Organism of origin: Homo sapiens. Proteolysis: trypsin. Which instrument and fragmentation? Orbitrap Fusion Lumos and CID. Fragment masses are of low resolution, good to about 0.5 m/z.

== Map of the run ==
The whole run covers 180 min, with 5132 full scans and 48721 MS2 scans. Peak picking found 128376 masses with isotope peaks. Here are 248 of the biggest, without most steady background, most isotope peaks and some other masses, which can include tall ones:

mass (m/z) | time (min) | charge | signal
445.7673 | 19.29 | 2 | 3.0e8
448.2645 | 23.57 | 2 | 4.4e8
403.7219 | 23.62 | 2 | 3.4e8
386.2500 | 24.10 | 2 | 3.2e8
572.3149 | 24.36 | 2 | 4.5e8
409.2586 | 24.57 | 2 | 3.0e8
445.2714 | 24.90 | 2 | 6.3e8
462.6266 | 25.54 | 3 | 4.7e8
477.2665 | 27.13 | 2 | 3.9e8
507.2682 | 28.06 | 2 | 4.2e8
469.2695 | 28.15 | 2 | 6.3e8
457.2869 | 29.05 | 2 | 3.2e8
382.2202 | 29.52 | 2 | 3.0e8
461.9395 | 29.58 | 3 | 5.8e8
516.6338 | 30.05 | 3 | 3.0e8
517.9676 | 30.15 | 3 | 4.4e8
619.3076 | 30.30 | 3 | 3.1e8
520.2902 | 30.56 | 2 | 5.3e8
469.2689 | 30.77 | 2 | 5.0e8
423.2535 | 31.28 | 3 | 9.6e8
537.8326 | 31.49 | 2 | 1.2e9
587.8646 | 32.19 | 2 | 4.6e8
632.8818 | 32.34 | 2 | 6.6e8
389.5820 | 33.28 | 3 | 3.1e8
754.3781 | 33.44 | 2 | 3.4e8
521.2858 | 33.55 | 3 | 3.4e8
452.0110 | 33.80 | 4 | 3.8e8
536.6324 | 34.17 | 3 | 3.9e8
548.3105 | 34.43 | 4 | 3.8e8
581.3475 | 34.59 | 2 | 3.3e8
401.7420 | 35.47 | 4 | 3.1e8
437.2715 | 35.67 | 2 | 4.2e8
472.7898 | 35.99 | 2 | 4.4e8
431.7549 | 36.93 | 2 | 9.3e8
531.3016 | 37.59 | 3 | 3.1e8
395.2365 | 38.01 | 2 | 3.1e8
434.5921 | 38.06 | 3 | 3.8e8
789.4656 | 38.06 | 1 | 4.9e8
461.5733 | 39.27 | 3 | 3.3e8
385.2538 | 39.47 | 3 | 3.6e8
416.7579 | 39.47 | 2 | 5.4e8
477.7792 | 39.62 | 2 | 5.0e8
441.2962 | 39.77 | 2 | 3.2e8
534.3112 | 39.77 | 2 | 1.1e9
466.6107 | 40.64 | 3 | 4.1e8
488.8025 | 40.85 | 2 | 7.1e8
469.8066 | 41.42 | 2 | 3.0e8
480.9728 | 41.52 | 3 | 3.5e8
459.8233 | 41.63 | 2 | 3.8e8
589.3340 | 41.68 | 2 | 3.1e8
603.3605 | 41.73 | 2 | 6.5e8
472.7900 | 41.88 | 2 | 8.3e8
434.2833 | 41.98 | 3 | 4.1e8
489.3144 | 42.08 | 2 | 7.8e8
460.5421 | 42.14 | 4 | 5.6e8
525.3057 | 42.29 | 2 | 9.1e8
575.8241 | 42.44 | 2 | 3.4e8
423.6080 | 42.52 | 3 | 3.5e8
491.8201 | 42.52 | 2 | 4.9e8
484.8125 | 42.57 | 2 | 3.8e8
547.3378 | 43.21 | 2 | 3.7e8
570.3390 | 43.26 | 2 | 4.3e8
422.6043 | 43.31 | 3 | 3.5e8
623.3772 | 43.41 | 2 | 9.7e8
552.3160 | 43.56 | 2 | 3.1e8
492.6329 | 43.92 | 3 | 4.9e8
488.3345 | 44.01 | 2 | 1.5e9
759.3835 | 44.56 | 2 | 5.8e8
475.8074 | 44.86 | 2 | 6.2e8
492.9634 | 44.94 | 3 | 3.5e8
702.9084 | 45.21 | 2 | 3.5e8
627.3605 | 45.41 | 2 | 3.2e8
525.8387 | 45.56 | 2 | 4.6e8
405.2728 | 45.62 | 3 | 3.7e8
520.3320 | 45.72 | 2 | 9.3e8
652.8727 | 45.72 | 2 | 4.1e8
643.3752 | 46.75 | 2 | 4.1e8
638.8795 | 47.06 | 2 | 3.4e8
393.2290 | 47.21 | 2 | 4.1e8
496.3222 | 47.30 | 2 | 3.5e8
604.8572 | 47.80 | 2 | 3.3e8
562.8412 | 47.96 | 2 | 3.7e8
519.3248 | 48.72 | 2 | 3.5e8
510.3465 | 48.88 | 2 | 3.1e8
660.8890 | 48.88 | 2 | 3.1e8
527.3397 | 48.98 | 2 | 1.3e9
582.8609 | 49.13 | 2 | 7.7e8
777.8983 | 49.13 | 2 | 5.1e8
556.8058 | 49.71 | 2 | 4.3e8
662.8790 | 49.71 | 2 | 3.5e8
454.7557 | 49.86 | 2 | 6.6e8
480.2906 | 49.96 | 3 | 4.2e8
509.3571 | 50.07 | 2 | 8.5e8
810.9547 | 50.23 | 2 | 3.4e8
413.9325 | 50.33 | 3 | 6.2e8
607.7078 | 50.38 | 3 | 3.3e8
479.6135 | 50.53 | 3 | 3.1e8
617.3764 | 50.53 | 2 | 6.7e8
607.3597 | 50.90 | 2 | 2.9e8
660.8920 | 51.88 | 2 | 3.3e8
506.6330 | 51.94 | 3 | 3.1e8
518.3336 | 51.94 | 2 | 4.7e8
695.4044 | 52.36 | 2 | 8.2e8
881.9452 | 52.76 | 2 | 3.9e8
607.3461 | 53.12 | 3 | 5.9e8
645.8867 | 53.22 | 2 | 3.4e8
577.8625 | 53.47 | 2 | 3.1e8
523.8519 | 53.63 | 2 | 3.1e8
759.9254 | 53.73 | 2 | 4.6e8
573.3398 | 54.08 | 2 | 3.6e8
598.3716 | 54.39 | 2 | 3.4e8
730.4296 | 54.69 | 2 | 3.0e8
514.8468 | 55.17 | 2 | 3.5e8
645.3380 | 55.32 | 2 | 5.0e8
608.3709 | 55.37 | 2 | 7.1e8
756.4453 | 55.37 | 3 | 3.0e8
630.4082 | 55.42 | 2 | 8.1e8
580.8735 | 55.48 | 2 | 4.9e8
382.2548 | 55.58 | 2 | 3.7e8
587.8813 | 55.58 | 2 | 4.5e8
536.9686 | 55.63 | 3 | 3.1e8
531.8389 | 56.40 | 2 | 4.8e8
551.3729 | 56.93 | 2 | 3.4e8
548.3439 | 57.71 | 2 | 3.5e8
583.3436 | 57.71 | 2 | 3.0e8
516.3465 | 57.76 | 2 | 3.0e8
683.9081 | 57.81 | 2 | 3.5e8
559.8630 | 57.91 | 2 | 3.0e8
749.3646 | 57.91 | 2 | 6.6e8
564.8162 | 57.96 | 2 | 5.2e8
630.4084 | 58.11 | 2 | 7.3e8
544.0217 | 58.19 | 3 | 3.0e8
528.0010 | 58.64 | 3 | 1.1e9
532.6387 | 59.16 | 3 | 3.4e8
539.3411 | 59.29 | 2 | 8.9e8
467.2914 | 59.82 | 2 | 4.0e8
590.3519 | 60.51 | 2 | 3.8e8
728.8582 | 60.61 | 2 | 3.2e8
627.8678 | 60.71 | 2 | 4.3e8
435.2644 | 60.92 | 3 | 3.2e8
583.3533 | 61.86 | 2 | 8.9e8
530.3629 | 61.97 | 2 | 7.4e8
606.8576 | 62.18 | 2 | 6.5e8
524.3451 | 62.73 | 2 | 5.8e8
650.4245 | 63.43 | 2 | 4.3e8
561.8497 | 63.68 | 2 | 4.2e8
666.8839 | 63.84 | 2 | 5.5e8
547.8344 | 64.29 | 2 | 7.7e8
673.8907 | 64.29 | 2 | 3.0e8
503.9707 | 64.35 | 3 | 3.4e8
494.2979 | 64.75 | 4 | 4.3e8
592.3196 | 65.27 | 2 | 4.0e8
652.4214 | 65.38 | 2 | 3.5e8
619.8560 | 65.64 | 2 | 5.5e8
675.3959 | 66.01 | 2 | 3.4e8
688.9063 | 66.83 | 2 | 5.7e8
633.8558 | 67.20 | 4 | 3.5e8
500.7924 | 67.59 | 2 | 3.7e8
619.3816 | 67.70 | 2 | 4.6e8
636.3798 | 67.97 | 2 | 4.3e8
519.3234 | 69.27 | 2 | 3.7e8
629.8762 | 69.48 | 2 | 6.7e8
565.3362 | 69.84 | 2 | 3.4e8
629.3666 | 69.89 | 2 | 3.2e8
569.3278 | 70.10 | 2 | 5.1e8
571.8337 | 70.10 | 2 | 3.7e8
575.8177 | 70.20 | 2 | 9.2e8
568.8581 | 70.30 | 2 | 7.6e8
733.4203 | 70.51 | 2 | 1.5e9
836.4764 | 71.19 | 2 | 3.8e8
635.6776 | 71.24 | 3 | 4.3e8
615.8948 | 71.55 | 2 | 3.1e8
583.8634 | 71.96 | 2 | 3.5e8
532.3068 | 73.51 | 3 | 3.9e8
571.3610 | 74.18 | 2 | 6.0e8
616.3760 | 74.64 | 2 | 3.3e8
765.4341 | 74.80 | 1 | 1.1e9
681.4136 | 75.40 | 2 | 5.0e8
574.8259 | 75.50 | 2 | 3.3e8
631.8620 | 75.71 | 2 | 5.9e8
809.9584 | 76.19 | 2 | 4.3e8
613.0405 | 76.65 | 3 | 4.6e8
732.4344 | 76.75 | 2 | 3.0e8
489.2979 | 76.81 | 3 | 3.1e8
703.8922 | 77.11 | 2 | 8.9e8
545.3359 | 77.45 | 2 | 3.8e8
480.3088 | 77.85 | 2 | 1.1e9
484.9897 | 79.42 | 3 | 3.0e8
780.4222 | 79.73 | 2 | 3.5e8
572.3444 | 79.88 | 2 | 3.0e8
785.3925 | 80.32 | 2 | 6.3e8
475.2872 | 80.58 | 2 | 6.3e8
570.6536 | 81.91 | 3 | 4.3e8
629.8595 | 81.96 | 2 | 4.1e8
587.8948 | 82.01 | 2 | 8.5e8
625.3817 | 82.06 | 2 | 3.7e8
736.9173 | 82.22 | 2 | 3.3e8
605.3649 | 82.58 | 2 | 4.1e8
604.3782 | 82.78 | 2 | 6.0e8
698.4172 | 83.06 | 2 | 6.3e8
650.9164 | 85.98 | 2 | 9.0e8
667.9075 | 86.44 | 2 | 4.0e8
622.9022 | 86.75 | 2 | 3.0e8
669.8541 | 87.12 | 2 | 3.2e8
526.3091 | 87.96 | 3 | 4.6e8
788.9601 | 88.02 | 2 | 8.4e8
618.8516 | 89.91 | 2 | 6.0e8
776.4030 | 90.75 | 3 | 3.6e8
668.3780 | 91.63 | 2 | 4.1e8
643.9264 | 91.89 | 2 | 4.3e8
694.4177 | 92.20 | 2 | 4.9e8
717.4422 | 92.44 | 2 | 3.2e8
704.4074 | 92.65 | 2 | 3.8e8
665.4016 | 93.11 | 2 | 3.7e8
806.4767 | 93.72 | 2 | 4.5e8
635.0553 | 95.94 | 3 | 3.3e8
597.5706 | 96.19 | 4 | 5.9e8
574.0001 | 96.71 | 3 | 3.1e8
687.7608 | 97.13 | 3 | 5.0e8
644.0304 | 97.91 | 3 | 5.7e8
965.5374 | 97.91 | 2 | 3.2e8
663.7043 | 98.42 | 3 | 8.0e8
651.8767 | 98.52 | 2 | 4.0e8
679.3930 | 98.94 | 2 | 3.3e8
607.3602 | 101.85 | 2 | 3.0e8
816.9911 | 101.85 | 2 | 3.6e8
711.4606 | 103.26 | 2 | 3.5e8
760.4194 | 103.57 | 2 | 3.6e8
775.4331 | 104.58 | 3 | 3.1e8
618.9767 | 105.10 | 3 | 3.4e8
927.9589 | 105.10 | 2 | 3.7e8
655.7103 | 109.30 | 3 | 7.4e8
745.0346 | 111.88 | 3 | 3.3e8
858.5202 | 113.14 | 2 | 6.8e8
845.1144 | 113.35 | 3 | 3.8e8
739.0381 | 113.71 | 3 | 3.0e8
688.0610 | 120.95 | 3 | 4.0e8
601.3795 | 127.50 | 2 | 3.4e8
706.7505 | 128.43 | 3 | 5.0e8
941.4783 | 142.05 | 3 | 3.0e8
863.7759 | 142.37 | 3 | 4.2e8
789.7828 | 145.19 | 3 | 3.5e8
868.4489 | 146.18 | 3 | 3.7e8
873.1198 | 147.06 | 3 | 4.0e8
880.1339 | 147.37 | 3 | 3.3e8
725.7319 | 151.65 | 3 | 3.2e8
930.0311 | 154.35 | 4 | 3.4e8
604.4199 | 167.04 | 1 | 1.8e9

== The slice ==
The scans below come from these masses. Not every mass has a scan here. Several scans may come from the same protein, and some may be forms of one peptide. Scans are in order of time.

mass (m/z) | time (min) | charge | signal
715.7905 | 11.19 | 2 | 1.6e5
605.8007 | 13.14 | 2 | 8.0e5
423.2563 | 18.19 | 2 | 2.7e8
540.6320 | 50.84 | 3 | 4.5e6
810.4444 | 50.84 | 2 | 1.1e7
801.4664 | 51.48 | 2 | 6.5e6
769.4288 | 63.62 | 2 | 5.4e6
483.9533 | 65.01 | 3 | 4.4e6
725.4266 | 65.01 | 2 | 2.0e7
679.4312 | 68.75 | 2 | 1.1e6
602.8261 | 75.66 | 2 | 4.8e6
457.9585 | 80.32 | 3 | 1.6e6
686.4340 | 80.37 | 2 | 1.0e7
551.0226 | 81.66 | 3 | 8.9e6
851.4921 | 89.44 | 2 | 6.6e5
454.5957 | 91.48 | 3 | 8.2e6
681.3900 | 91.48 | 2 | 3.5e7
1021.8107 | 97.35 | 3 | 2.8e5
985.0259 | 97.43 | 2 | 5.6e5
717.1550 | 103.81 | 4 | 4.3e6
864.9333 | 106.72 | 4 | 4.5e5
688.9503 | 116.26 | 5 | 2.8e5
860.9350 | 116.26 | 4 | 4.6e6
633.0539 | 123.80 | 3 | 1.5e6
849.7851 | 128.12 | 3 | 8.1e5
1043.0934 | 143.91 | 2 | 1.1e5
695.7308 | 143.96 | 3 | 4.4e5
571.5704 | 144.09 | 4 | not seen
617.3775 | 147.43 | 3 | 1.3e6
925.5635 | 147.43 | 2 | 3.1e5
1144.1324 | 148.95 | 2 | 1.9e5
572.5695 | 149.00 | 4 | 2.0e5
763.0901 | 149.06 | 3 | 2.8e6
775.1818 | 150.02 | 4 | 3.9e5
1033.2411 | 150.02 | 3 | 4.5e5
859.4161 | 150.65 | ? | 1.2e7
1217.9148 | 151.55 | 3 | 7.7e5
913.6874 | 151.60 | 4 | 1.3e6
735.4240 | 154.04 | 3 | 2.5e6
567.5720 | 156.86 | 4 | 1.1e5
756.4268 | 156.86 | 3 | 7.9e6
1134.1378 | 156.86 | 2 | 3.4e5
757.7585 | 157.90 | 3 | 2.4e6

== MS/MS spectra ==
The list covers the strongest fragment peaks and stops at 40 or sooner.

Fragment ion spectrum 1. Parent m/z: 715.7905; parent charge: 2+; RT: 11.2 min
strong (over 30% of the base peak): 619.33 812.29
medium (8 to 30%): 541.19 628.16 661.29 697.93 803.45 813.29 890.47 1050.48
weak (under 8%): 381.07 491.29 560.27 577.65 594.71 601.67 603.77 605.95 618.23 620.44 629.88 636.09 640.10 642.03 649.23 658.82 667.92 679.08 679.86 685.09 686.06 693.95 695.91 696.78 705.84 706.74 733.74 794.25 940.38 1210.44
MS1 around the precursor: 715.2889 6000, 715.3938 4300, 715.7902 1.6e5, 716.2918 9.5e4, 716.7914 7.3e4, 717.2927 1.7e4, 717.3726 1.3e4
Interpretation: (tmt)-SSSQPSSC(cam)C(cam)SD
Confidence in the match: 99%
Peak labels: 812.29 [y7], 619.33 [b4], 890.47 [b7], 803.45 [b6], 628.16 [y5], 813.29 [y7 13C], 1050.48 [b8], 541.19 [y4], 620.44 [b4 13C], 381.07 [y3], 940.38 [y8], 491.29 [b3], 794.25 [y7-H2O], 1210.44 [b9]

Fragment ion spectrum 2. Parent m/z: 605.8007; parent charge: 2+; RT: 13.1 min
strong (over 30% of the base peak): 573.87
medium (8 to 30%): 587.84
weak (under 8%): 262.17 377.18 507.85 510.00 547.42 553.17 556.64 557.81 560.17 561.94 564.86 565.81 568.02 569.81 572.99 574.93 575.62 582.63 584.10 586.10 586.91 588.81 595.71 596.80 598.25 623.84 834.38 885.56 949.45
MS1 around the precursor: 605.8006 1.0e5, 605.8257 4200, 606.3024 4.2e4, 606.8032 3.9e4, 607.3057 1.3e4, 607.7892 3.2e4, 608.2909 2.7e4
Interpretation: unassigned

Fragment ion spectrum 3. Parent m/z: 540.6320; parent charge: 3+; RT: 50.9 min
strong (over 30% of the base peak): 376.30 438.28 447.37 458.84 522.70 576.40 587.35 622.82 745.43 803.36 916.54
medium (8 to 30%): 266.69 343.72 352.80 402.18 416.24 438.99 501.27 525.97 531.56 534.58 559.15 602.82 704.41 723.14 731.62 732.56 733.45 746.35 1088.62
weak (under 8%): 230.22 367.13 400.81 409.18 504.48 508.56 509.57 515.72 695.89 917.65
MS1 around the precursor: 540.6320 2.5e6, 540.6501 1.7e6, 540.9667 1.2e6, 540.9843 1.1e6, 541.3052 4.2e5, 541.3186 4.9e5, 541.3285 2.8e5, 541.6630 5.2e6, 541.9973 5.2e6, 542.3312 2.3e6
Interpretation: (tmt)-MENQALQEAK(tmt)
Confidence in the match: 99%
Peak labels: 587.35 [b8²⁺], 458.84 [b6²⁺], 622.82 [b9²⁺], 376.30 [y1], 576.40 [y3], 447.37 [y2], 522.70 [b7²⁺], 916.54 [b6], 803.36 [b5], 704.41 [y4], 402.18 [b5²⁺], 352.80 [y4²⁺], 534.58 [precursor-H2O³⁺], 409.18 [y5²⁺], 917.65 [b6 13C]

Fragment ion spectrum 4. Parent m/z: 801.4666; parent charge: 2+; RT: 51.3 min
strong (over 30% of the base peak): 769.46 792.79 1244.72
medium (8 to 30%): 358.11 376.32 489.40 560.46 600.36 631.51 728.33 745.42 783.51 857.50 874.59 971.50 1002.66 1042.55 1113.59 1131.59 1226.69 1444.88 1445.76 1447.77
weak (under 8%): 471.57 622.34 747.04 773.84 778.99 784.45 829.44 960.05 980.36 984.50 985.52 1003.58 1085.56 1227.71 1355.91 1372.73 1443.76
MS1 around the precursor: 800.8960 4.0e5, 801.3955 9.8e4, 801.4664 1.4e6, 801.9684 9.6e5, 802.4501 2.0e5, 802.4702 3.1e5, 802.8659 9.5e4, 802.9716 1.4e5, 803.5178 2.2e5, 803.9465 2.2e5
Interpretation: (tmt)-QLEQENAALK(tmt)
Confidence in the match: 99%
Peak labels: 792.79 [precursor-H2O²⁺], 1244.72 [y9], 600.36 [b3], 745.42 [y5], 1002.66 [y7], 1113.59 [b8], 1042.55 [b7], 489.40 [y2], 1226.69 [b9], 857.50 [b5], 358.11 [b1], 728.33 [b4], 1131.59 [y8], 874.59 [y6], 376.32 [y1], 560.46 [y3], 631.51 [y4], 971.50 [b6], 985.52 [y7-NH3], 984.50 [y7-H2O], 1085.56 [a8], 829.44 [a5], 1003.58 [y7 13C]

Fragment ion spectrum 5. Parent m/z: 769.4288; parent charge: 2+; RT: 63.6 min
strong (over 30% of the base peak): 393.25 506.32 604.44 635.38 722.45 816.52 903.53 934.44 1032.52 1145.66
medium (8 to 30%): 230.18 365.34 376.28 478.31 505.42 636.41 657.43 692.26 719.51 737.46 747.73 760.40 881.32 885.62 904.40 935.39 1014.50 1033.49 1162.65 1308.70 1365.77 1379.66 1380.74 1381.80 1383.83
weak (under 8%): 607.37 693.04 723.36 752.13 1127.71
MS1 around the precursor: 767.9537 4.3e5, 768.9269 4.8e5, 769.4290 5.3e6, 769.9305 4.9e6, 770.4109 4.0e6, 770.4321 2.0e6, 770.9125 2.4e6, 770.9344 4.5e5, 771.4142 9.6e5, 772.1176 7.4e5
Interpretation: (tmt)-YIESPDVEK(tmt)
Confidence in the match: 99%
Peak labels: 934.44 [b6], 604.44 [y3], 903.53 [y6], 635.38 [b3], 816.52 [y5], 722.45 [b4], 1032.52 [y7], 1145.66 [y8], 393.25 [b1], 506.32 [b2], 1162.65 [b8], 376.28 [y1], 365.34 [a1], 760.40 [precursor-H2O²⁺], 1014.50 [y7-H2O], 719.51 [y4], 478.31 [a2], 904.40 [y6 13C], 505.42 [y2], 935.39 [b6 13C], 636.41 [b3 13C], 723.36 [b4 13C], 607.37 [a3], 1127.71 [y8-H2O]

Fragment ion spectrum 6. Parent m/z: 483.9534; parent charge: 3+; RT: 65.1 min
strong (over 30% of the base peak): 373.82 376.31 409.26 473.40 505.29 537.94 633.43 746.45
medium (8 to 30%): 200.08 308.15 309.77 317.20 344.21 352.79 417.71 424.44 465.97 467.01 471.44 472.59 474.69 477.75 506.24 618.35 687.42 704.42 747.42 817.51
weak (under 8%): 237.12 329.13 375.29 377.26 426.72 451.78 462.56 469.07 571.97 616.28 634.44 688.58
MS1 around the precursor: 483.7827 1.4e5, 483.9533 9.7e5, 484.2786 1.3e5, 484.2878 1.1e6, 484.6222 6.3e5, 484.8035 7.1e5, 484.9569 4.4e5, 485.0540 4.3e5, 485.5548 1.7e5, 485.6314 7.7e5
Interpretation: (tmt)-LGAFQAQEK(tmt)
Confidence in the match: 99%
Peak labels: 409.26 [b6²⁺], 537.94 [b8²⁺], 473.40 [b7²⁺], 505.29 [y2], 376.31 [y1], 746.45 [b5], 373.82 [b5²⁺], 633.43 [y3], 817.51 [b6], 317.20 [y3²⁺], 352.79 [y4²⁺], 618.35 [b4], 471.44 [b3], 704.42 [y4], 747.42 [b5 13C], 309.77 [b4²⁺], 506.24 [y2 13C], 687.42 [y4-NH3], 377.26 [y1 13C], 616.28 [y3-NH3], 634.44 [y3 13C]

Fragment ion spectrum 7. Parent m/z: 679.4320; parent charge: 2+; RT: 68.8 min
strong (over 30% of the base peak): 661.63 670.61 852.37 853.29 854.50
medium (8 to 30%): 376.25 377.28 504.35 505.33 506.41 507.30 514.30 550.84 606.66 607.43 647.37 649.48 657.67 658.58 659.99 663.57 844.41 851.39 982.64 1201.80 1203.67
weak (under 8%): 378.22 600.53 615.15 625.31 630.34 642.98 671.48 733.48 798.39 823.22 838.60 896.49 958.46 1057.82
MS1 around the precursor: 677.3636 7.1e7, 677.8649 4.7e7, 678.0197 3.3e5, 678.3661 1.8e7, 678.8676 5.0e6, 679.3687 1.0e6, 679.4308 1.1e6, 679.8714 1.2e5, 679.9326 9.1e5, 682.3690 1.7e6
Interpretation: (tmt)-AVNGINLAK(tmt)
Confidence in the match: 99%
Peak labels: 670.61 [precursor-H2O²⁺], 376.25 [y1], 514.30 [b3], 844.41 [y6], 982.64 [b8], 1057.82 [y8], 958.46 [y7], 798.39 [b6]

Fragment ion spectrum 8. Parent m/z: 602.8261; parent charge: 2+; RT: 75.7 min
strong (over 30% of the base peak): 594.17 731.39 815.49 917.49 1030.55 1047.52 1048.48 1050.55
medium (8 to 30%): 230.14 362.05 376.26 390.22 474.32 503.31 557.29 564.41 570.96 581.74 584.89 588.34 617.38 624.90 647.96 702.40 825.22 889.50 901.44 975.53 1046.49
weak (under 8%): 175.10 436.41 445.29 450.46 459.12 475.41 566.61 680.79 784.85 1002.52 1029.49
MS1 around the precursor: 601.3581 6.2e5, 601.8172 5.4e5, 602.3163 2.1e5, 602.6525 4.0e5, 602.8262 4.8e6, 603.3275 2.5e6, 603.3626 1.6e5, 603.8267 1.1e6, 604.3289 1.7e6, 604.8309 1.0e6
Interpretation: (tmt)-C(cam)LNNWLR
Confidence in the match: 99%
Peak labels: 594.17 [precursor-H2O²⁺], 917.49 [b5], 731.39 [b4], 1030.55 [b6], 815.49 [y6], 617.38 [b3], 390.22 [b1], 702.40 [y5], 889.50 [a5], 503.31 [b2], 588.34 [y4], 474.32 [y3], 175.10 [y1], 1002.52 [a6]

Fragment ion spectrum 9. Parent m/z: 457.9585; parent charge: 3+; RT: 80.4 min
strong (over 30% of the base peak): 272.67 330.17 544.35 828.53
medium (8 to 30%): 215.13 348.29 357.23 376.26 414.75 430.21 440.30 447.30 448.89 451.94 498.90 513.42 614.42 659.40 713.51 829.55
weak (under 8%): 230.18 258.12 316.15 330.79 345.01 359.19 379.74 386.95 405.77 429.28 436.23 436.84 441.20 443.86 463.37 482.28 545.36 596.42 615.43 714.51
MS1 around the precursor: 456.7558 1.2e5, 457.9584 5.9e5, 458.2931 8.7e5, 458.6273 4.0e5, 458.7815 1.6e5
Interpretation: (tmt)-GLLTVDPAK(tmt)
Confidence in the match: 99%
Peak labels: 272.67 [y3²⁺], 330.17 [y4²⁺], 544.35 [y3], 828.53 [b6], 414.75 [b6²⁺], 713.51 [b5], 614.42 [b4], 348.29 [b5-H2O²⁺], 430.21 [y6²⁺ or y2-NH3], 376.26 [y1], 659.40 [y4], 357.23 [b5²⁺], 447.30 [y2], 513.42 [b3], 451.94 [precursor-H2O³⁺], 829.55 [b6 13C], 498.90 [b8²⁺], 379.74 [y5²⁺], 405.77 [b6-H2O²⁺], 545.36 [y3 13C], 429.28 [y2-H2O], 596.42 [b4-H2O], 359.19 [y1-NH3], 714.51 [b5 13C], 463.37 [b7²⁺], 615.43 [b4 13C]

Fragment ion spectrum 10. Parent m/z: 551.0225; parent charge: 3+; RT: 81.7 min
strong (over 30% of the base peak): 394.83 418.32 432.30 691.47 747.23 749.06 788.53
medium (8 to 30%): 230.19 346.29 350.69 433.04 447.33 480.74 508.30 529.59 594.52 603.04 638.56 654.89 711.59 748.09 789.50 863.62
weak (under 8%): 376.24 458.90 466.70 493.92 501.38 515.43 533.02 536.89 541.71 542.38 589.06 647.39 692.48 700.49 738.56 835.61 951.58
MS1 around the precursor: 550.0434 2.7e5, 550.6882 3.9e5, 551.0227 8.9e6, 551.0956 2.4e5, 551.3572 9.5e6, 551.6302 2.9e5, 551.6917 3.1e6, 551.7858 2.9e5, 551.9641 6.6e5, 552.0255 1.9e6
Interpretation: (tmt)-LK(tmt)YPPFAK(tmt)
Confidence in the match: 99%
Peak labels: 432.30 [b3²⁺], 788.53 [y5], 691.47 [y4], 394.83 [y5²⁺], 350.69 [b2²⁺], 654.89 [y7²⁺], 863.62 [b3], 480.74 [b4²⁺], 447.33 [y2], 603.04 [b6²⁺], 594.52 [y3 or b6-NH3²⁺], 638.56 [b7²⁺], 789.50 [y5 13C], 346.29 [y4²⁺], 529.59 [b5²⁺], 700.49 [b2], 376.24 [y1], 835.61 [a3], 951.58 [y6], 692.48 [y4 13C]

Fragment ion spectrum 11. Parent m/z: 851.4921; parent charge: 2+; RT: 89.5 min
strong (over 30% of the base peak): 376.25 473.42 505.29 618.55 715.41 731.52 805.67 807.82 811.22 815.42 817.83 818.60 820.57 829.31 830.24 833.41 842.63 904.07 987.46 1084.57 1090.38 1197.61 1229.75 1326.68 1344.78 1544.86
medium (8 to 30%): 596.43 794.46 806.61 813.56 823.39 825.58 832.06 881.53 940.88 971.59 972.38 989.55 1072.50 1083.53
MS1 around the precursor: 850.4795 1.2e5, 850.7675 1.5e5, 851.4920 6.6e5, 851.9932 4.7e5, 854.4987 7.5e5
Interpretation: (tmt)-QDLEQQLLEK(tmt)
Confidence in the match: 99%
Peak labels: 987.46 [y6], 842.63 [precursor-H2O²⁺], 1229.75 [y8], 1326.68 [b9], 376.25 [y1], 1084.57 [b7], 1197.61 [b8], 731.52 [y4], 505.29 [y2], 618.55 [y3], 1344.78 [y9], 715.41 [b4], 971.59 [b6]

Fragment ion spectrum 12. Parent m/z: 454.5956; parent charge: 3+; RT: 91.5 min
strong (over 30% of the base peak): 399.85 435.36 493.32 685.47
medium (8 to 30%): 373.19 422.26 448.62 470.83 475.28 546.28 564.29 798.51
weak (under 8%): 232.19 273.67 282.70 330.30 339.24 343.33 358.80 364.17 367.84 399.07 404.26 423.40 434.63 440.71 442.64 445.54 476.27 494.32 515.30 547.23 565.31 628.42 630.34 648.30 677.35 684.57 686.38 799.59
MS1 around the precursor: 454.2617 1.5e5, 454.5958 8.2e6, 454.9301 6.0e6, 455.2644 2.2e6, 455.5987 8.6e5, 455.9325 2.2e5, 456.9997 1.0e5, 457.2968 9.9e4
Interpretation: (tmt)-VADIGLAAW(kyn)GR
Confidence in the match: 90%
Peak labels: 435.36 [b7²⁺], 399.85 [b6²⁺], 493.32 [y4], 685.47 [b5], 564.29 [y5], 470.83 [b8²⁺], 475.28 [y4-H2O], 422.26 [y3], 798.51 [b6], 448.62 [precursor-H2O³⁺], 404.26 [y3-H2O], 628.42 [b4], 686.38 [b5 13C], 494.32 [y4 13C], 282.70 [y5²⁺], 343.33 [b5²⁺], 339.24 [y6²⁺], 565.31 [y5 13C], 367.84 [y7²⁺], 423.40 [y3 13C], 232.19 [y2], 515.30 [b3], 799.59 [b6 13C], 677.35 [y6]

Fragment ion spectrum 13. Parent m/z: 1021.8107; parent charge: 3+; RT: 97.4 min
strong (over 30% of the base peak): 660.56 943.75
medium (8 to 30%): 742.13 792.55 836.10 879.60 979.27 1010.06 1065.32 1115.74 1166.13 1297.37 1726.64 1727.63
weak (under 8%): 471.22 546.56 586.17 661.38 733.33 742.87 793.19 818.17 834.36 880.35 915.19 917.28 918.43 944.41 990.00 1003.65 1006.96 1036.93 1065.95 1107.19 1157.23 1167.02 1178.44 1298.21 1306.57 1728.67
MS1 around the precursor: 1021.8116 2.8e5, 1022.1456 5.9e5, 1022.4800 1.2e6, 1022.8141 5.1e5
Interpretation: (ac)-ADEIDFTTGDAGASSTYPMQC(cam)SALRK(tmt)
Confidence in the match: 99%
Peak labels: 660.56 [y9²⁺], 943.75 [y15²⁺], 879.60 [y13²⁺], 742.13 [y10²⁺], 1166.13 [y20²⁺], 1297.37 [y22²⁺], 979.27 [y16²⁺], 1065.32 [y18²⁺], 1115.74 [y19²⁺], 792.55 [y11²⁺], 836.10 [y12²⁺], 1726.64 [b17-H2O], 1306.57 [b13], 1178.44 [b11], 733.33 [b6], 917.28 [b8-H2O], 546.56 [y7²⁺], 586.17 [b5], 915.19 [y14²⁺], 471.22 [b4], 834.36 [b7], 1157.23 [y20-H2O²⁺]

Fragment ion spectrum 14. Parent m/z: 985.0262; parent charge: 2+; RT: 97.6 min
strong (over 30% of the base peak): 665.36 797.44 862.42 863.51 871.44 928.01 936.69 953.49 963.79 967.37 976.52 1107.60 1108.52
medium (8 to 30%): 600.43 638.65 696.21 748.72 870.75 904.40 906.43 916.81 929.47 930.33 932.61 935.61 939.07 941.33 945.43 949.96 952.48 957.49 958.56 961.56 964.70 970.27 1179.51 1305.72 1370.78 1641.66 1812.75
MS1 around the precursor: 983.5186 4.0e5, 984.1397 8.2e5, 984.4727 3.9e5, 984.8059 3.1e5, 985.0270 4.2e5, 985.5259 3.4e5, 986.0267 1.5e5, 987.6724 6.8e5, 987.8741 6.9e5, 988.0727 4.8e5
Interpretation: (tmt)-VASLFDSNQIC(cam)EK(tmt)
Confidence in the match: 90%
Peak labels: 862.42 [b6], 1107.60 [y7], 976.52 [precursor-H2O²⁺], 665.36 [y3], 600.43 [b4], 906.43 [y5]

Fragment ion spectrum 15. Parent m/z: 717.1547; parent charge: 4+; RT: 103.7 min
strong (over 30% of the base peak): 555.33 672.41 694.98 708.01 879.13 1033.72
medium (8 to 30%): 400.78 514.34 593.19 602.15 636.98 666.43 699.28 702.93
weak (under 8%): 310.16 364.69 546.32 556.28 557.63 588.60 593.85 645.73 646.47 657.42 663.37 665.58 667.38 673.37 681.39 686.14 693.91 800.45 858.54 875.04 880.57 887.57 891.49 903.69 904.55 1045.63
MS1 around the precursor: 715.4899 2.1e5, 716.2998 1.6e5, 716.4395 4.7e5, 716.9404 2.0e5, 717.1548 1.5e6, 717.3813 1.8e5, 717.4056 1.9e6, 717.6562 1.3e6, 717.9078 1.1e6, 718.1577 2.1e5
Interpretation: (tmt)-QNGRDPPDPYVSLLLLPDK(tmt)NR
Confidence in the match: 90%
Peak labels: 879.13 [y13²⁺], 555.33 [b8²⁺], 1033.72 [y16²⁺], 400.78 [b5²⁺], 699.28 [y10²⁺], 800.45 [b5], 858.54 [y5], 646.47 [y3], 891.49 [b14²⁺]

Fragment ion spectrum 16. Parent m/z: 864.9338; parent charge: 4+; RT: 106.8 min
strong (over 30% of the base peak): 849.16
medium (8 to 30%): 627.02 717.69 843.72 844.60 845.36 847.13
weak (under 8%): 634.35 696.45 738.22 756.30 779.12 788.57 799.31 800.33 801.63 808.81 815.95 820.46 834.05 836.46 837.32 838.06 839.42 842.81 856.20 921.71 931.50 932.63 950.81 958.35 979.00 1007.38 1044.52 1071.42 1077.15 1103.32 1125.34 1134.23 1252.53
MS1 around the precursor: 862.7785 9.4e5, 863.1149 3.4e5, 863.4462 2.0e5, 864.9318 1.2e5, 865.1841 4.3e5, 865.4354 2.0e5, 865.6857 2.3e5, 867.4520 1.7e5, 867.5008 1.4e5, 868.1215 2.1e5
Interpretation: (tmt)-SFVAPSILFDHNNAVM(ox)TDGLEAPGAGDRPGR
Confidence in the match: 85%
Peak labels: 849.16 [y17-H2O²⁺], 627.02 [y13²⁺], 717.69 [y21³⁺], 1044.52 [b8], 931.50 [b7], 634.35 [b4], 932.63 [b7 13C]

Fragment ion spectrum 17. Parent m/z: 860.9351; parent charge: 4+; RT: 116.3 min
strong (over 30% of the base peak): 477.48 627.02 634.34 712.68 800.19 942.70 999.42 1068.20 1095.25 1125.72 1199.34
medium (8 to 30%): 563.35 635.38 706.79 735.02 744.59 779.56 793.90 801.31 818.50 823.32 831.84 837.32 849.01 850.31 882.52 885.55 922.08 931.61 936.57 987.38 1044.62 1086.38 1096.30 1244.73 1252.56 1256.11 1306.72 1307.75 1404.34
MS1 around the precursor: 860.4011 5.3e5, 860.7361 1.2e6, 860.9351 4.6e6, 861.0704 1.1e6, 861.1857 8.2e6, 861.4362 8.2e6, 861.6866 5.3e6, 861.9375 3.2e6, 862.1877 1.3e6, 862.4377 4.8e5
Against scan 16, this peptide measures about 15.99 Da lighter. The peaks in common include that scan's b4, b7, b8 and y13²⁺. Moved by the same mass, divided by the ion's charge: that scan's y21³⁺ to 712.68.
Interpretation: (tmt)-SFVAPSILFDHNNAVMTDGLEAPGAGDRPGR
Confidence in the match: 99%
Peak labels: 627.02 [y13²⁺], 712.68 [y21³⁺], 1199.34 [y23²⁺], 999.42 [y20²⁺], 800.19 [y16²⁺ or y23³⁺], 1095.25 [b18²⁺], 477.48 [y10²⁺], 942.70 [y19²⁺], 1125.72 [y22²⁺], 1068.20 [y21²⁺], 634.34 [b4], 931.61 [b7], 885.55 [y18²⁺], 779.56 [b12²⁺], 936.57 [y27³⁺ or y10-NH3], 818.50 [b6], 1307.75 [b10 13C], 1306.72 [b10], 882.52 [y9], 735.02 [y15²⁺], 1044.62 [b8], 635.38 [b4 13C], 987.38 [b16²⁺ or y29-H2O³⁺], 850.31 [y17²⁺], 1244.73 [b21²⁺], 563.35 [b3], 1252.56 [y13], 1404.34 [y27²⁺]

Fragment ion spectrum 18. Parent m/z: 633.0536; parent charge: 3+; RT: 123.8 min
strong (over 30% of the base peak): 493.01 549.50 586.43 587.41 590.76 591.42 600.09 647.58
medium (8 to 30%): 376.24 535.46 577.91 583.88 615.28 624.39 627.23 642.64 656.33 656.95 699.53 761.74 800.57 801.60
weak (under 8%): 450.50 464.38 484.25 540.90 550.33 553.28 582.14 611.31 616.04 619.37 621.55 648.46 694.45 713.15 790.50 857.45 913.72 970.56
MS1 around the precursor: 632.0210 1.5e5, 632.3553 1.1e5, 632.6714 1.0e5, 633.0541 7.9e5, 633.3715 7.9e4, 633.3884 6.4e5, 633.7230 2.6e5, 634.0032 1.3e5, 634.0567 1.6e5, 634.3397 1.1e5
Interpretation: (tmt)-FIWNHGITLPLK(tmt)
Confidence in the match: 99%
Peak labels: 586.43 [y3], 647.58 [b9-H2O²⁺], 549.50 [b7²⁺], 590.76 [b8-H2O²⁺], 493.01 [b6²⁺], 587.41 [y3 13C], 600.09 [b8²⁺], 800.57 [y5], 656.33 [b9²⁺], 699.53 [y4], 801.60 [y5 13C], 627.23 [precursor-H2O³⁺], 376.24 [y1], 761.74 [b11²⁺], 611.31 [y9²⁺], 790.50 [b4], 970.56 [y7], 913.72 [y6]

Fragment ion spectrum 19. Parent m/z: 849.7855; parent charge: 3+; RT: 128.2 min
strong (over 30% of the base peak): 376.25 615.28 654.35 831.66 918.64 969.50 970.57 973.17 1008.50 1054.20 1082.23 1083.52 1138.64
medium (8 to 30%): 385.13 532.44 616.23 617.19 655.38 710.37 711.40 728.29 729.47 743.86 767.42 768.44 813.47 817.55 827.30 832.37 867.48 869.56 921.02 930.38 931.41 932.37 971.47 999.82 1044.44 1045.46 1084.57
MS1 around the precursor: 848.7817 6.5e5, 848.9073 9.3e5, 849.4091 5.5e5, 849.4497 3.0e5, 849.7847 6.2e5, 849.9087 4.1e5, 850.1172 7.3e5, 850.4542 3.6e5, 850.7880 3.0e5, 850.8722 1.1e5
Interpretation: (tmt)-TPGGSSVGMLDLGGGSTQIAFLPR
Confidence in the match: 60%
Peak labels: 1082.23 [b21²⁺], 1008.50 [b20²⁺], 973.17 [b19²⁺], 1138.64 [b22²⁺], 532.44 [y4], 385.13 [y3]

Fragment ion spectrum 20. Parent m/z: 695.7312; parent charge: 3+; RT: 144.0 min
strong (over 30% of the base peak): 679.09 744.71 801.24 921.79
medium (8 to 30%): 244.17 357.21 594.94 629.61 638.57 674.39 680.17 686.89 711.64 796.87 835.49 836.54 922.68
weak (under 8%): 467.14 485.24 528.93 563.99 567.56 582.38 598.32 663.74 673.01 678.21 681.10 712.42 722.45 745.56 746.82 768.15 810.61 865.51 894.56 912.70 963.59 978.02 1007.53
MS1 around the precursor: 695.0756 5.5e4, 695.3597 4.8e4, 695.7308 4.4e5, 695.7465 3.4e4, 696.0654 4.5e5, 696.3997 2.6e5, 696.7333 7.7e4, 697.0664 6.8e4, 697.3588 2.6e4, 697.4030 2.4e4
Interpretation: (tmt)-N(deam)ITYLPAGQSVLLQLPQ
Confidence in the match: 85%
Peak labels: 921.79 [b15²⁺], 679.09 [b11-H2O²⁺], 801.24 [b13²⁺], 744.71 [b12²⁺], 835.49 [b5], 244.17 [y2], 638.57 [b10²⁺], 711.64 [y6], 836.54 [b5 13C], 357.21 [y3], 629.61 [b10-H2O²⁺], 594.94 [b9²⁺], 912.70 [b15-H2O²⁺], 598.32 [y5], 485.24 [y4], 810.61 [y7], 722.45 [b4]

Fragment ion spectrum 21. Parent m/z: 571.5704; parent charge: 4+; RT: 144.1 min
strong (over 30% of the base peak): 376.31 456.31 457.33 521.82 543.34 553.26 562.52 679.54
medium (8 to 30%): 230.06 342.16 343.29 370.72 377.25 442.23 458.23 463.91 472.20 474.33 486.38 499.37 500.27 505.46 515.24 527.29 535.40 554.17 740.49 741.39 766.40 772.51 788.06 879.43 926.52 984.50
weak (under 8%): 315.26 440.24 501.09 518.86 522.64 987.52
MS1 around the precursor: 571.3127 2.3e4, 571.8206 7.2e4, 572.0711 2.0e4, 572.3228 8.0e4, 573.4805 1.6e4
Interpretation: (tmt)-IVAQVWPFLGQYM(ox)EK(tmt)
Confidence in the match: 99%
Peak labels: 679.54 [y9²⁺], 376.31 [y1], 740.49 [b5], 343.29 [b1], 772.51 [y10²⁺], 505.46 [y2], 741.39 [b5 13C], 472.20 [y5²⁺], 377.25 [y1 13C], 926.52 [b6 or y5-NH3], 442.23 [b2], 315.26 [a1]

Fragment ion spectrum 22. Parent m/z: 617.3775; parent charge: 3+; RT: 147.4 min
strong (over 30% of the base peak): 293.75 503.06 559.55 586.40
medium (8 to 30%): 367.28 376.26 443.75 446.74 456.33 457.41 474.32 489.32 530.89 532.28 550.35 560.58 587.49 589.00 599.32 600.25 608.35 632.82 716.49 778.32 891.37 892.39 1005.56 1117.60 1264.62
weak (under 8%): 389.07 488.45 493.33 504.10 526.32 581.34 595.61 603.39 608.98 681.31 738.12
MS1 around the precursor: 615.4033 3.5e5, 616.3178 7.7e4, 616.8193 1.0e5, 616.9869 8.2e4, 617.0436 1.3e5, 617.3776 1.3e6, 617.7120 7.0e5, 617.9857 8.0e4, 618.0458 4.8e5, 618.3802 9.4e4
Interpretation: (tmt)-LFILGTEGGFPLK(tmt)
Confidence in the match: 98%
Peak labels: 586.40 [y3], 559.55 [b9²⁺], 293.75 [y3²⁺], 632.82 [b10²⁺], 489.32 [y2], 1117.60 [b9], 1264.62 [b10], 376.26 [y1], 716.49 [b4], 550.35 [b9-H2O²⁺], 587.49 [y3 13C], 367.28 [y4²⁺], 493.33 [b7-H2O²⁺], 603.39 [b3], 738.12 [b12²⁺]

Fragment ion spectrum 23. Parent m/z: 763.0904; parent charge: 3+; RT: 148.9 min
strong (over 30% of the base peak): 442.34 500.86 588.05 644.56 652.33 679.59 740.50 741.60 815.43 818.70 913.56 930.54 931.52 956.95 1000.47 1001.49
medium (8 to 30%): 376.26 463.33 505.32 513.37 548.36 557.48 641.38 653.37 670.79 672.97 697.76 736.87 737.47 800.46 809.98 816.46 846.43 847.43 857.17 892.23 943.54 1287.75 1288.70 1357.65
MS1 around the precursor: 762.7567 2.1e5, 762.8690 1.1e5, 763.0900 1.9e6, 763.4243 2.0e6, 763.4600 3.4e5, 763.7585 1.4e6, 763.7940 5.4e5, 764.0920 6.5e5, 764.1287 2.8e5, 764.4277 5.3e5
Relative to scan 21, this peptide measures about 4.00 Da heavier. Recurring here: that scan's b2, b5, y1, y2 and y9²⁺.
Interpretation: (tmt)-IVAQVW(kyn)PFLGQYM(ox)EK(tmt)
Confidence in the match: 90%
Peak labels: 679.59 [y9²⁺], 1000.47 [y6], 818.70 [b12²⁺], 740.50 [b5], 930.54 [b6], 652.33 [y3], 644.56 [b9²⁺], 1001.49 [y6 13C], 815.43 [y4], 956.95 [b14²⁺], 741.60 [b5 13C], 913.56 [b6-NH3], 931.52 [b6 13C], 442.34 [b2], 588.05 [b8²⁺], 500.86 [y6²⁺], 641.38 [b4], 376.26 [y1], 892.23 [b13²⁺], 557.48 [y7²⁺], 505.32 [y2], 672.97 [b10²⁺], 1357.65 [y9], 513.37 [b3], 1287.75 [b9], 943.54 [y5], 548.36 [y7-H2O²⁺], 816.46 [y4 13C], 670.79 [y9-NH3²⁺ or y9-H2O²⁺], 1288.70 [b9 13C], 653.37 [y3 13C], 736.87 [b11²⁺]

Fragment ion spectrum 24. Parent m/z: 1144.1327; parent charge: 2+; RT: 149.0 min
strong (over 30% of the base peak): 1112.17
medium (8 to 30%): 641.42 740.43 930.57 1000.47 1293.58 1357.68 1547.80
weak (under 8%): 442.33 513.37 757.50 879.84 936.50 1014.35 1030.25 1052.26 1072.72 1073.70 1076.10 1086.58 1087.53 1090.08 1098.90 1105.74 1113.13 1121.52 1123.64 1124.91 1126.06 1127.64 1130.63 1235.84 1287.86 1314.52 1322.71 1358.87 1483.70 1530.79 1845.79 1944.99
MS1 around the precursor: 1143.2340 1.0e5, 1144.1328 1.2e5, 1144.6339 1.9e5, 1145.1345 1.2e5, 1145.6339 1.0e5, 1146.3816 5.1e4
Same neutral mass as scan 23, in a different charge state and at about the same time. The peaks in common include scan 23's b2, b3, b4, b5, b6, b9, y6 and y9.
Interpretation: (tmt)-IVAQVW(kyn)PFLGQYM(ox)EK(tmt)
Confidence in the match: 90%
Peak labels: 930.57 [b6], 1357.68 [y9], 740.43 [b5], 641.42 [b4], 1000.47 [y6], 1547.80 [y10], 1287.86 [b9], 1530.79 [y10-NH3], 442.33 [b2], 513.37 [b3], 1358.87 [y9 13C], 1944.99 [y14], 1845.79 [y13]

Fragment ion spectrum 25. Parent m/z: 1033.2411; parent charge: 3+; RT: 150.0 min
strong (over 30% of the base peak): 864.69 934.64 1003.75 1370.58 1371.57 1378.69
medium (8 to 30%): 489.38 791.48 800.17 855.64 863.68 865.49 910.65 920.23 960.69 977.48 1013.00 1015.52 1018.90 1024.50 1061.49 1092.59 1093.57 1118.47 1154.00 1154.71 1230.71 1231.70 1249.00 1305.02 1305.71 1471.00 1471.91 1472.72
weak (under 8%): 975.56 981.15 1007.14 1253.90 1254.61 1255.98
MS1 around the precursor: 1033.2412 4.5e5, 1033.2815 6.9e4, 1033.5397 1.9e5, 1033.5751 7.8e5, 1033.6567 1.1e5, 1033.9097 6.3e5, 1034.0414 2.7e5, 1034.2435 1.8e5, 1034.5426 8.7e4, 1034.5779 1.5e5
Interpretation: (tmt)-IFTSIGEDYDERVLPSITTEILK(tmt)
Confidence in the match: 99%
Peak labels: 864.69 [y13²⁺], 1003.75 [y15²⁺], 1378.69 [y22²⁺], 934.64 [b14²⁺], 1371.57 [b10 13C], 1370.58 [b10], 1230.71 [y9], 1092.59 [b8], 1249.00 [b20²⁺], 800.17 [y12²⁺], 1305.02 [y21²⁺ or b21²⁺], 1061.49 [y16²⁺], 855.64 [y13-H2O²⁺], 1154.00 [y18²⁺], 1231.70 [y9 13C], 1093.57 [b8 13C], 977.48 [b7], 489.38 [y2], 791.48 [b5], 1254.61 [y20²⁺]

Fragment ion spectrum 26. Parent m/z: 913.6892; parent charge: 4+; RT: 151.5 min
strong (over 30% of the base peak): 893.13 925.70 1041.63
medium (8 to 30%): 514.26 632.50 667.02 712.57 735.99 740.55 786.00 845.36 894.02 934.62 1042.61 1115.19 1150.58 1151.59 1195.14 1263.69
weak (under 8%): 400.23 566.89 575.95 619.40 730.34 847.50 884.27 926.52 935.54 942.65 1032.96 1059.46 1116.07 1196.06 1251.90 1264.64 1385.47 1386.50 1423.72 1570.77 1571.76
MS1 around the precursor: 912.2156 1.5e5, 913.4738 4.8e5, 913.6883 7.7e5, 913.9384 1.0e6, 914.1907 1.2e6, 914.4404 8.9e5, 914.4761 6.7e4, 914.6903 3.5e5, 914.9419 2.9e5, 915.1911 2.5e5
Interpretation: (tmt)-ILYLDSSEIC(cam)FPTVPGC(cam)PGAWDVDSENPQR
Confidence in the match: 99%
Peak labels: 1041.63 [y19²⁺], 893.13 [y16²⁺], 925.70 [b14-H2O²⁺], 1115.19 [y20²⁺], 1195.14 [y21²⁺ or b20-H2O²⁺], 632.50 [b9²⁺], 1150.58 [b8], 786.00 [b11²⁺], 735.99 [y13²⁺], 934.62 [b6], 712.57 [b10²⁺], 845.36 [y7], 1263.69 [b9], 514.26 [y4], 1151.59 [b8 13C], 730.34 [y6], 1570.77 [b11], 1423.72 [b10], 619.40 [b3], 400.23 [y3], 1571.76 [b11 13C], 1059.46 [y9], 847.50 [b5], 575.95 [b8²⁺], 1264.64 [b9 13C], 935.54 [b6 13C], 942.65 [y17²⁺]

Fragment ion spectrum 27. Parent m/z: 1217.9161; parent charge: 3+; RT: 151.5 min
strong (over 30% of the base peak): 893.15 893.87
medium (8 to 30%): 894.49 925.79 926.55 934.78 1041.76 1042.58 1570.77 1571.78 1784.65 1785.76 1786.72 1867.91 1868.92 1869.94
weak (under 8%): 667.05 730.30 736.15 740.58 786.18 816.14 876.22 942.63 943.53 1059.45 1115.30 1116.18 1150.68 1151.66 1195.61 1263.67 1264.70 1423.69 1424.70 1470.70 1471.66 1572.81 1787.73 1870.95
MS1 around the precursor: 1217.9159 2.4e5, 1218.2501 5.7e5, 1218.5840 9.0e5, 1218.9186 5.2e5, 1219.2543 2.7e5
The same neutral mass as scan 26, at another charge and at about the same time. Recurring here: that scan's b10, b11, y6, y9, y16²⁺, y17²⁺, y19²⁺ and y20²⁺.
Interpretation: (tmt)-ILYLDSSEIC(cam)FPTVPGC(cam)PGAWDVDSENPQR
Confidence in the match: 90%
Peak labels: 893.15 [y16²⁺], 1041.76 [y19²⁺], 1784.65 [y16], 1867.91 [b14], 1571.78 [b11 13C], 1570.77 [b11], 942.63 [y17²⁺], 1263.67 [b9], 1115.30 [y20²⁺], 1264.70 [b9 13C], 1470.70 [y13], 1423.69 [b10], 1471.66 [y13 13C], 1150.68 [b8], 1059.45 [y9], 1151.66 [b8 13C], 730.30 [y6]

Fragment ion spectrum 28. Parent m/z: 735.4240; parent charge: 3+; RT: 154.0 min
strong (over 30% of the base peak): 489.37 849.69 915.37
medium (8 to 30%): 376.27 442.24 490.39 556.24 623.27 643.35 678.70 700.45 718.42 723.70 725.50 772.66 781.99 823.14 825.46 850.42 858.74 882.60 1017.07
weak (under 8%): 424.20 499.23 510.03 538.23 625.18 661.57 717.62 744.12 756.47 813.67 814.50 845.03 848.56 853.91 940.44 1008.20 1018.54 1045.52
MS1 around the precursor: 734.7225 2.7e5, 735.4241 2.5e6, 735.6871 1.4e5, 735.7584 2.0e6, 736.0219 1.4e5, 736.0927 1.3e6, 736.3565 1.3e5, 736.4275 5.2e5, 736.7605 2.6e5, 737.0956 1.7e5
Interpretation: (tmt)-AEIEVLTDSWLGTALK(tmt)
Confidence in the match: 90%
Peak labels: 849.69 [b14-H2O²⁺], 489.37 [y2], 915.37 [b15²⁺], 376.27 [y1], 858.74 [b14²⁺], 718.42 [y5], 643.35 [y4-H2O], 772.66 [b12²⁺], 700.45 [y5-H2O], 490.39 [y2 13C], 744.12 [b11²⁺], 717.62 [y11²⁺], 661.57 [y4]

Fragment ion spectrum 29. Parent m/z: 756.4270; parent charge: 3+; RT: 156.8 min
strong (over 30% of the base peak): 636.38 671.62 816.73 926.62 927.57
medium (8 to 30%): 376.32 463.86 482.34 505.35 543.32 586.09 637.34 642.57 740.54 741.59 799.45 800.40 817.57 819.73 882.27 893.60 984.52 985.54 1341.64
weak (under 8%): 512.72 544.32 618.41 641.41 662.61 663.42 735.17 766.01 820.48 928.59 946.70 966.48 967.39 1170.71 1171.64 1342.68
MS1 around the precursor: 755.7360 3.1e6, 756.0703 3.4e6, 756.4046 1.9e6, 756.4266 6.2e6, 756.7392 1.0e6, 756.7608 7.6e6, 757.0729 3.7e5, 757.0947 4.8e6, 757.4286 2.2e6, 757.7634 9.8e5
Against scan 21, this peptide measures about 15.99 Da lighter. Shared peaks include that scan's b5, y1 and y2. Shifted by that mass, divided by the ion's charge: scan 21's y9²⁺ to 671.62.
Interpretation: (tmt)-IVAQVWPFLGQYMEK(tmt)
Confidence in the match: 99%
Peak labels: 816.73 [b12²⁺], 671.62 [y9²⁺], 926.62 [b6], 636.38 [y3], 642.57 [b9²⁺], 740.54 [b5], 984.52 [y6], 505.35 [y2], 799.45 [y4], 586.09 [b8²⁺], 376.32 [y1], 463.86 [b6²⁺], 882.27 [b13²⁺], 985.54 [y6 13C], 741.59 [b5 13C], 800.40 [y4 13C], 1341.64 [y9], 637.34 [y3 13C], 946.70 [b14²⁺], 1342.68 [y9 13C], 966.48 [y6-H2O], 735.17 [b11²⁺], 641.41 [b4], 618.41 [y3-H2O], 967.39 [y6-H2O 13C], 1170.71 [b8], 1171.64 [b8 13C]

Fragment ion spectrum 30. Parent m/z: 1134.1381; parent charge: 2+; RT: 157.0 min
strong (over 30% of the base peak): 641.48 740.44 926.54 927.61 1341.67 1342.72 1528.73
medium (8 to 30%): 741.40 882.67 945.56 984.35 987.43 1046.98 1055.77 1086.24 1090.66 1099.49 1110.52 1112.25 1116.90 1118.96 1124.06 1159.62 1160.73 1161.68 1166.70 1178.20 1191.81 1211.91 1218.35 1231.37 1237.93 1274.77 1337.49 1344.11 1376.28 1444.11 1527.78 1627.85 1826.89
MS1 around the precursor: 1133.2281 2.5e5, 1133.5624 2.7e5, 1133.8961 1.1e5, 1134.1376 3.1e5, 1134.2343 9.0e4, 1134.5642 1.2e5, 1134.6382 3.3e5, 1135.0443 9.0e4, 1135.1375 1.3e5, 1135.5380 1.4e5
The same neutral mass as scan 29, in a different charge state and at about the same time. The peaks in common include scan 29's b4, b5, b6, y6 and y9.
Interpretation: (tmt)-IVAQVWPFLGQYMEK(tmt)
Confidence in the match: 90%
Peak labels: 740.44 [b5], 1341.67 [y9], 926.54 [b6], 641.48 [b4], 927.61 [b6 13C], 984.35 [y6], 1527.78 [y10], 741.40 [b5 13C]

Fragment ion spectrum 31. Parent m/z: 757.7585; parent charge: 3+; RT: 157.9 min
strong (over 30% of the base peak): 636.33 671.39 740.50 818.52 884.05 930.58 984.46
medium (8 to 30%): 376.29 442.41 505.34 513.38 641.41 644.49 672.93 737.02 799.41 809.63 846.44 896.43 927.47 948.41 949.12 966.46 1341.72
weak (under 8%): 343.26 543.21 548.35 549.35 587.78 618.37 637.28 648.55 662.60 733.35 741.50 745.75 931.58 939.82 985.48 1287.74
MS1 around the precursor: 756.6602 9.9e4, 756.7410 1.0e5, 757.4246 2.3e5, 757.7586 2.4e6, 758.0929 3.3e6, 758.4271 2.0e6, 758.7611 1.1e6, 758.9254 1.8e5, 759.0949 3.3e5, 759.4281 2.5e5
Compared with scan 30, this peptide measures about 3.99 Da heavier. The peaks in common include scan 30's b4, b5, y6 and y9. Moved by the same mass: scan 30's b6 to 930.58.
Interpretation: (tmt)-IVAQVW(kyn)PFLGQYMEK(tmt)
Confidence in the match: 90%
Peak labels: 818.52 [b12²⁺], 636.33 [y3], 671.39 [y9²⁺], 984.46 [y6], 930.58 [b6], 740.50 [b5], 884.05 [b13²⁺], 799.41 [y4], 644.49 [b9²⁺], 505.34 [y2], 641.41 [b4], 737.02 [b11²⁺], 442.41 [b2], 672.93 [b10²⁺], 376.29 [y1], 948.41 [b14²⁺], 1341.72 [y9], 809.63 [b12-H2O²⁺], 513.38 [b3], 927.47 [y5], 966.46 [y6-H2O], 741.50 [b5 13C], 985.48 [y6 13C], 587.78 [b8²⁺], 662.60 [y9-H2O²⁺], 343.26 [b1], 1287.74 [b9], 931.58 [b6 13C], 637.28 [y3 13C], 618.37 [y3-H2O]

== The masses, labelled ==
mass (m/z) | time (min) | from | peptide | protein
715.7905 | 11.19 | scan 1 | (tmt)-SSSQPSSC(cam)C(cam)SD | SQSTM1
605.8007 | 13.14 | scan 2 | no label | -
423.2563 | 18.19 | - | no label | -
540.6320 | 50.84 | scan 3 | (tmt)-MENQALQEAK(tmt) | ARFGEF1
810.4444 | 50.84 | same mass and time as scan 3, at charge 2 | (tmt)-MENQALQEAK(tmt) | ARFGEF1
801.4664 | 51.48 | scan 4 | (tmt)-QLEQENAALK(tmt) | GOLGA1
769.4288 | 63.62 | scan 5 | (tmt)-YIESPDVEK(tmt) | TAF7
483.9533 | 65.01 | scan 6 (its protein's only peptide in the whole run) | (tmt)-LGAFQAQEK(tmt) | PRIM1 (rests on one peptide)
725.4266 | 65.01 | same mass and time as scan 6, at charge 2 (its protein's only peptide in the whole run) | (tmt)-LGAFQAQEK(tmt) | PRIM1 (rests on one peptide)
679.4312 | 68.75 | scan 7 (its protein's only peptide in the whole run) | (tmt)-AVNGINLAK(tmt) | GRIP1 (rests on one peptide)
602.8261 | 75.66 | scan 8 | (tmt)-C(cam)LNNWLR | EPM2AIP1
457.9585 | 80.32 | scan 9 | (tmt)-GLLTVDPAK(tmt) | RPS6KA4
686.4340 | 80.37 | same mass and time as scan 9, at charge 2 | (tmt)-GLLTVDPAK(tmt) | RPS6KA4
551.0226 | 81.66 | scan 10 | (tmt)-LK(tmt)YPPFAK(tmt) | ERI1
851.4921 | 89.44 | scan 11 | (tmt)-QDLEQQLLEK(tmt) | GOLGA1
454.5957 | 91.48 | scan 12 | (tmt)-VADIGLAAW(kyn)GR | AHCY
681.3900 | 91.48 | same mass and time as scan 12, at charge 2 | (tmt)-VADIGLAAW(kyn)GR | AHCY
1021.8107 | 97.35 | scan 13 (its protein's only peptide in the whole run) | (ac)-ADEIDFTTGDAGASSTYPMQC(cam)SALRK(tmt) | EIF5A2 (rests on one peptide)
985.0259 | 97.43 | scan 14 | (tmt)-VASLFDSNQIC(cam)EK(tmt) | EPM2AIP1
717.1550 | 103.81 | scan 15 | (tmt)-QNGRDPPDPYVSLLLLPDK(tmt)NR | ESYT1
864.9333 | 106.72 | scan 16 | (tmt)-SFVAPSILFDHNNAVM(ox)TDGLEAPGAGDRPGR | RPS6KA4
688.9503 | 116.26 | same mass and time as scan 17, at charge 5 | (tmt)-SFVAPSILFDHNNAVMTDGLEAPGAGDRPGR | RPS6KA4
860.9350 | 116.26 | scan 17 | (tmt)-SFVAPSILFDHNNAVMTDGLEAPGAGDRPGR | RPS6KA4
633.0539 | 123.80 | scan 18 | (tmt)-FIWNHGITLPLK(tmt) | TAF7
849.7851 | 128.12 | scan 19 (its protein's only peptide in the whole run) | (tmt)-TPGGSSVGMLDLGGGSTQIAFLPR (uncertain) | ENTPD6, if the peptide is right (rests on one peptide)
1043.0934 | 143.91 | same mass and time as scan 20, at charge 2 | (tmt)-N(deam)ITYLPAGQSVLLQLPQ | PHB1
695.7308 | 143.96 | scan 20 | (tmt)-N(deam)ITYLPAGQSVLLQLPQ | PHB1
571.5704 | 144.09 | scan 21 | (tmt)-IVAQVWPFLGQYM(ox)EK(tmt) | ESYT1
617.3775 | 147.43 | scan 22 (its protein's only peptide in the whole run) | (tmt)-LFILGTEGGFPLK(tmt) | DYNC2I2 (rests on one peptide)
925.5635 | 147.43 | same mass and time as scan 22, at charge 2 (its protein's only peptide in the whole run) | (tmt)-LFILGTEGGFPLK(tmt) | DYNC2I2 (rests on one peptide)
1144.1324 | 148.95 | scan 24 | (tmt)-IVAQVW(kyn)PFLGQYM(ox)EK(tmt) | ESYT1
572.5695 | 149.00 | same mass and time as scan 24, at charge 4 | (tmt)-IVAQVW(kyn)PFLGQYM(ox)EK(tmt) | ESYT1
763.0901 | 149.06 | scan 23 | (tmt)-IVAQVW(kyn)PFLGQYM(ox)EK(tmt) | ESYT1
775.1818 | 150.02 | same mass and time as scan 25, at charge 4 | (tmt)-IFTSIGEDYDERVLPSITTEILK(tmt) | PHB1
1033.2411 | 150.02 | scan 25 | (tmt)-IFTSIGEDYDERVLPSITTEILK(tmt) | PHB1
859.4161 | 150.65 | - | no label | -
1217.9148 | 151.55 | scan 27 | (tmt)-ILYLDSSEIC(cam)FPTVPGC(cam)PGAWDVDSENPQR | ESYT1
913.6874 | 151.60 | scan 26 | (tmt)-ILYLDSSEIC(cam)FPTVPGC(cam)PGAWDVDSENPQR | ESYT1
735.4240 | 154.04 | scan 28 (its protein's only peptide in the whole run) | (tmt)-AEIEVLTDSWLGTALK(tmt) | EYA3 (rests on one peptide)
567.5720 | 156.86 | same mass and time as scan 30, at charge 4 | (tmt)-IVAQVWPFLGQYMEK(tmt) | ESYT1
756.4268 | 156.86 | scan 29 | (tmt)-IVAQVWPFLGQYMEK(tmt) | ESYT1
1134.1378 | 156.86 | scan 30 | (tmt)-IVAQVWPFLGQYMEK(tmt) | ESYT1
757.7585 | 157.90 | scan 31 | (tmt)-IVAQVW(kyn)PFLGQYMEK(tmt) | ESYT1

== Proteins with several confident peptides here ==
- Scans 4 and 11: 2 peptides of Golgin subfamily A member 1 (GOLGA1, Q92805). These scans cover residues 439-448 and 624-633 of its 767 residues.
- Scans 5 and 18: 2 peptides of Transcription initiation factor TFIID subunit 7 (TAF7, Q15545). These scans cover residues 130-141 and 156-164 of its 349 residues.
- Scans 8 and 14: 2 peptides of EPM2A-interacting protein 1 (EPM2AIP1, Q7L775). These scans cover residues 337-343 and 547-559 of its 607 residues.
- Scans 9, 16 and 17: 2 peptides of Ribosomal protein S6 kinase alpha-4 (RPS6KA4, O75676). These scans cover residues 360-390 and 653-661 of its 772 residues.
- Scans 15, 21, 23, 24, 26, 27, 29, 30 and 31: 3 peptides of Extended synaptotagmin-1 (ESYT1, Q9BSJ8). These scans cover residues 145-159, 595-624 and 1000-1020 of its 1104 residues.
- Scans 20 and 25: 2 peptides of Prohibitin 1 (PHB1, P35232). These scans cover residues 106-128 and 256-272 of its 272 residues.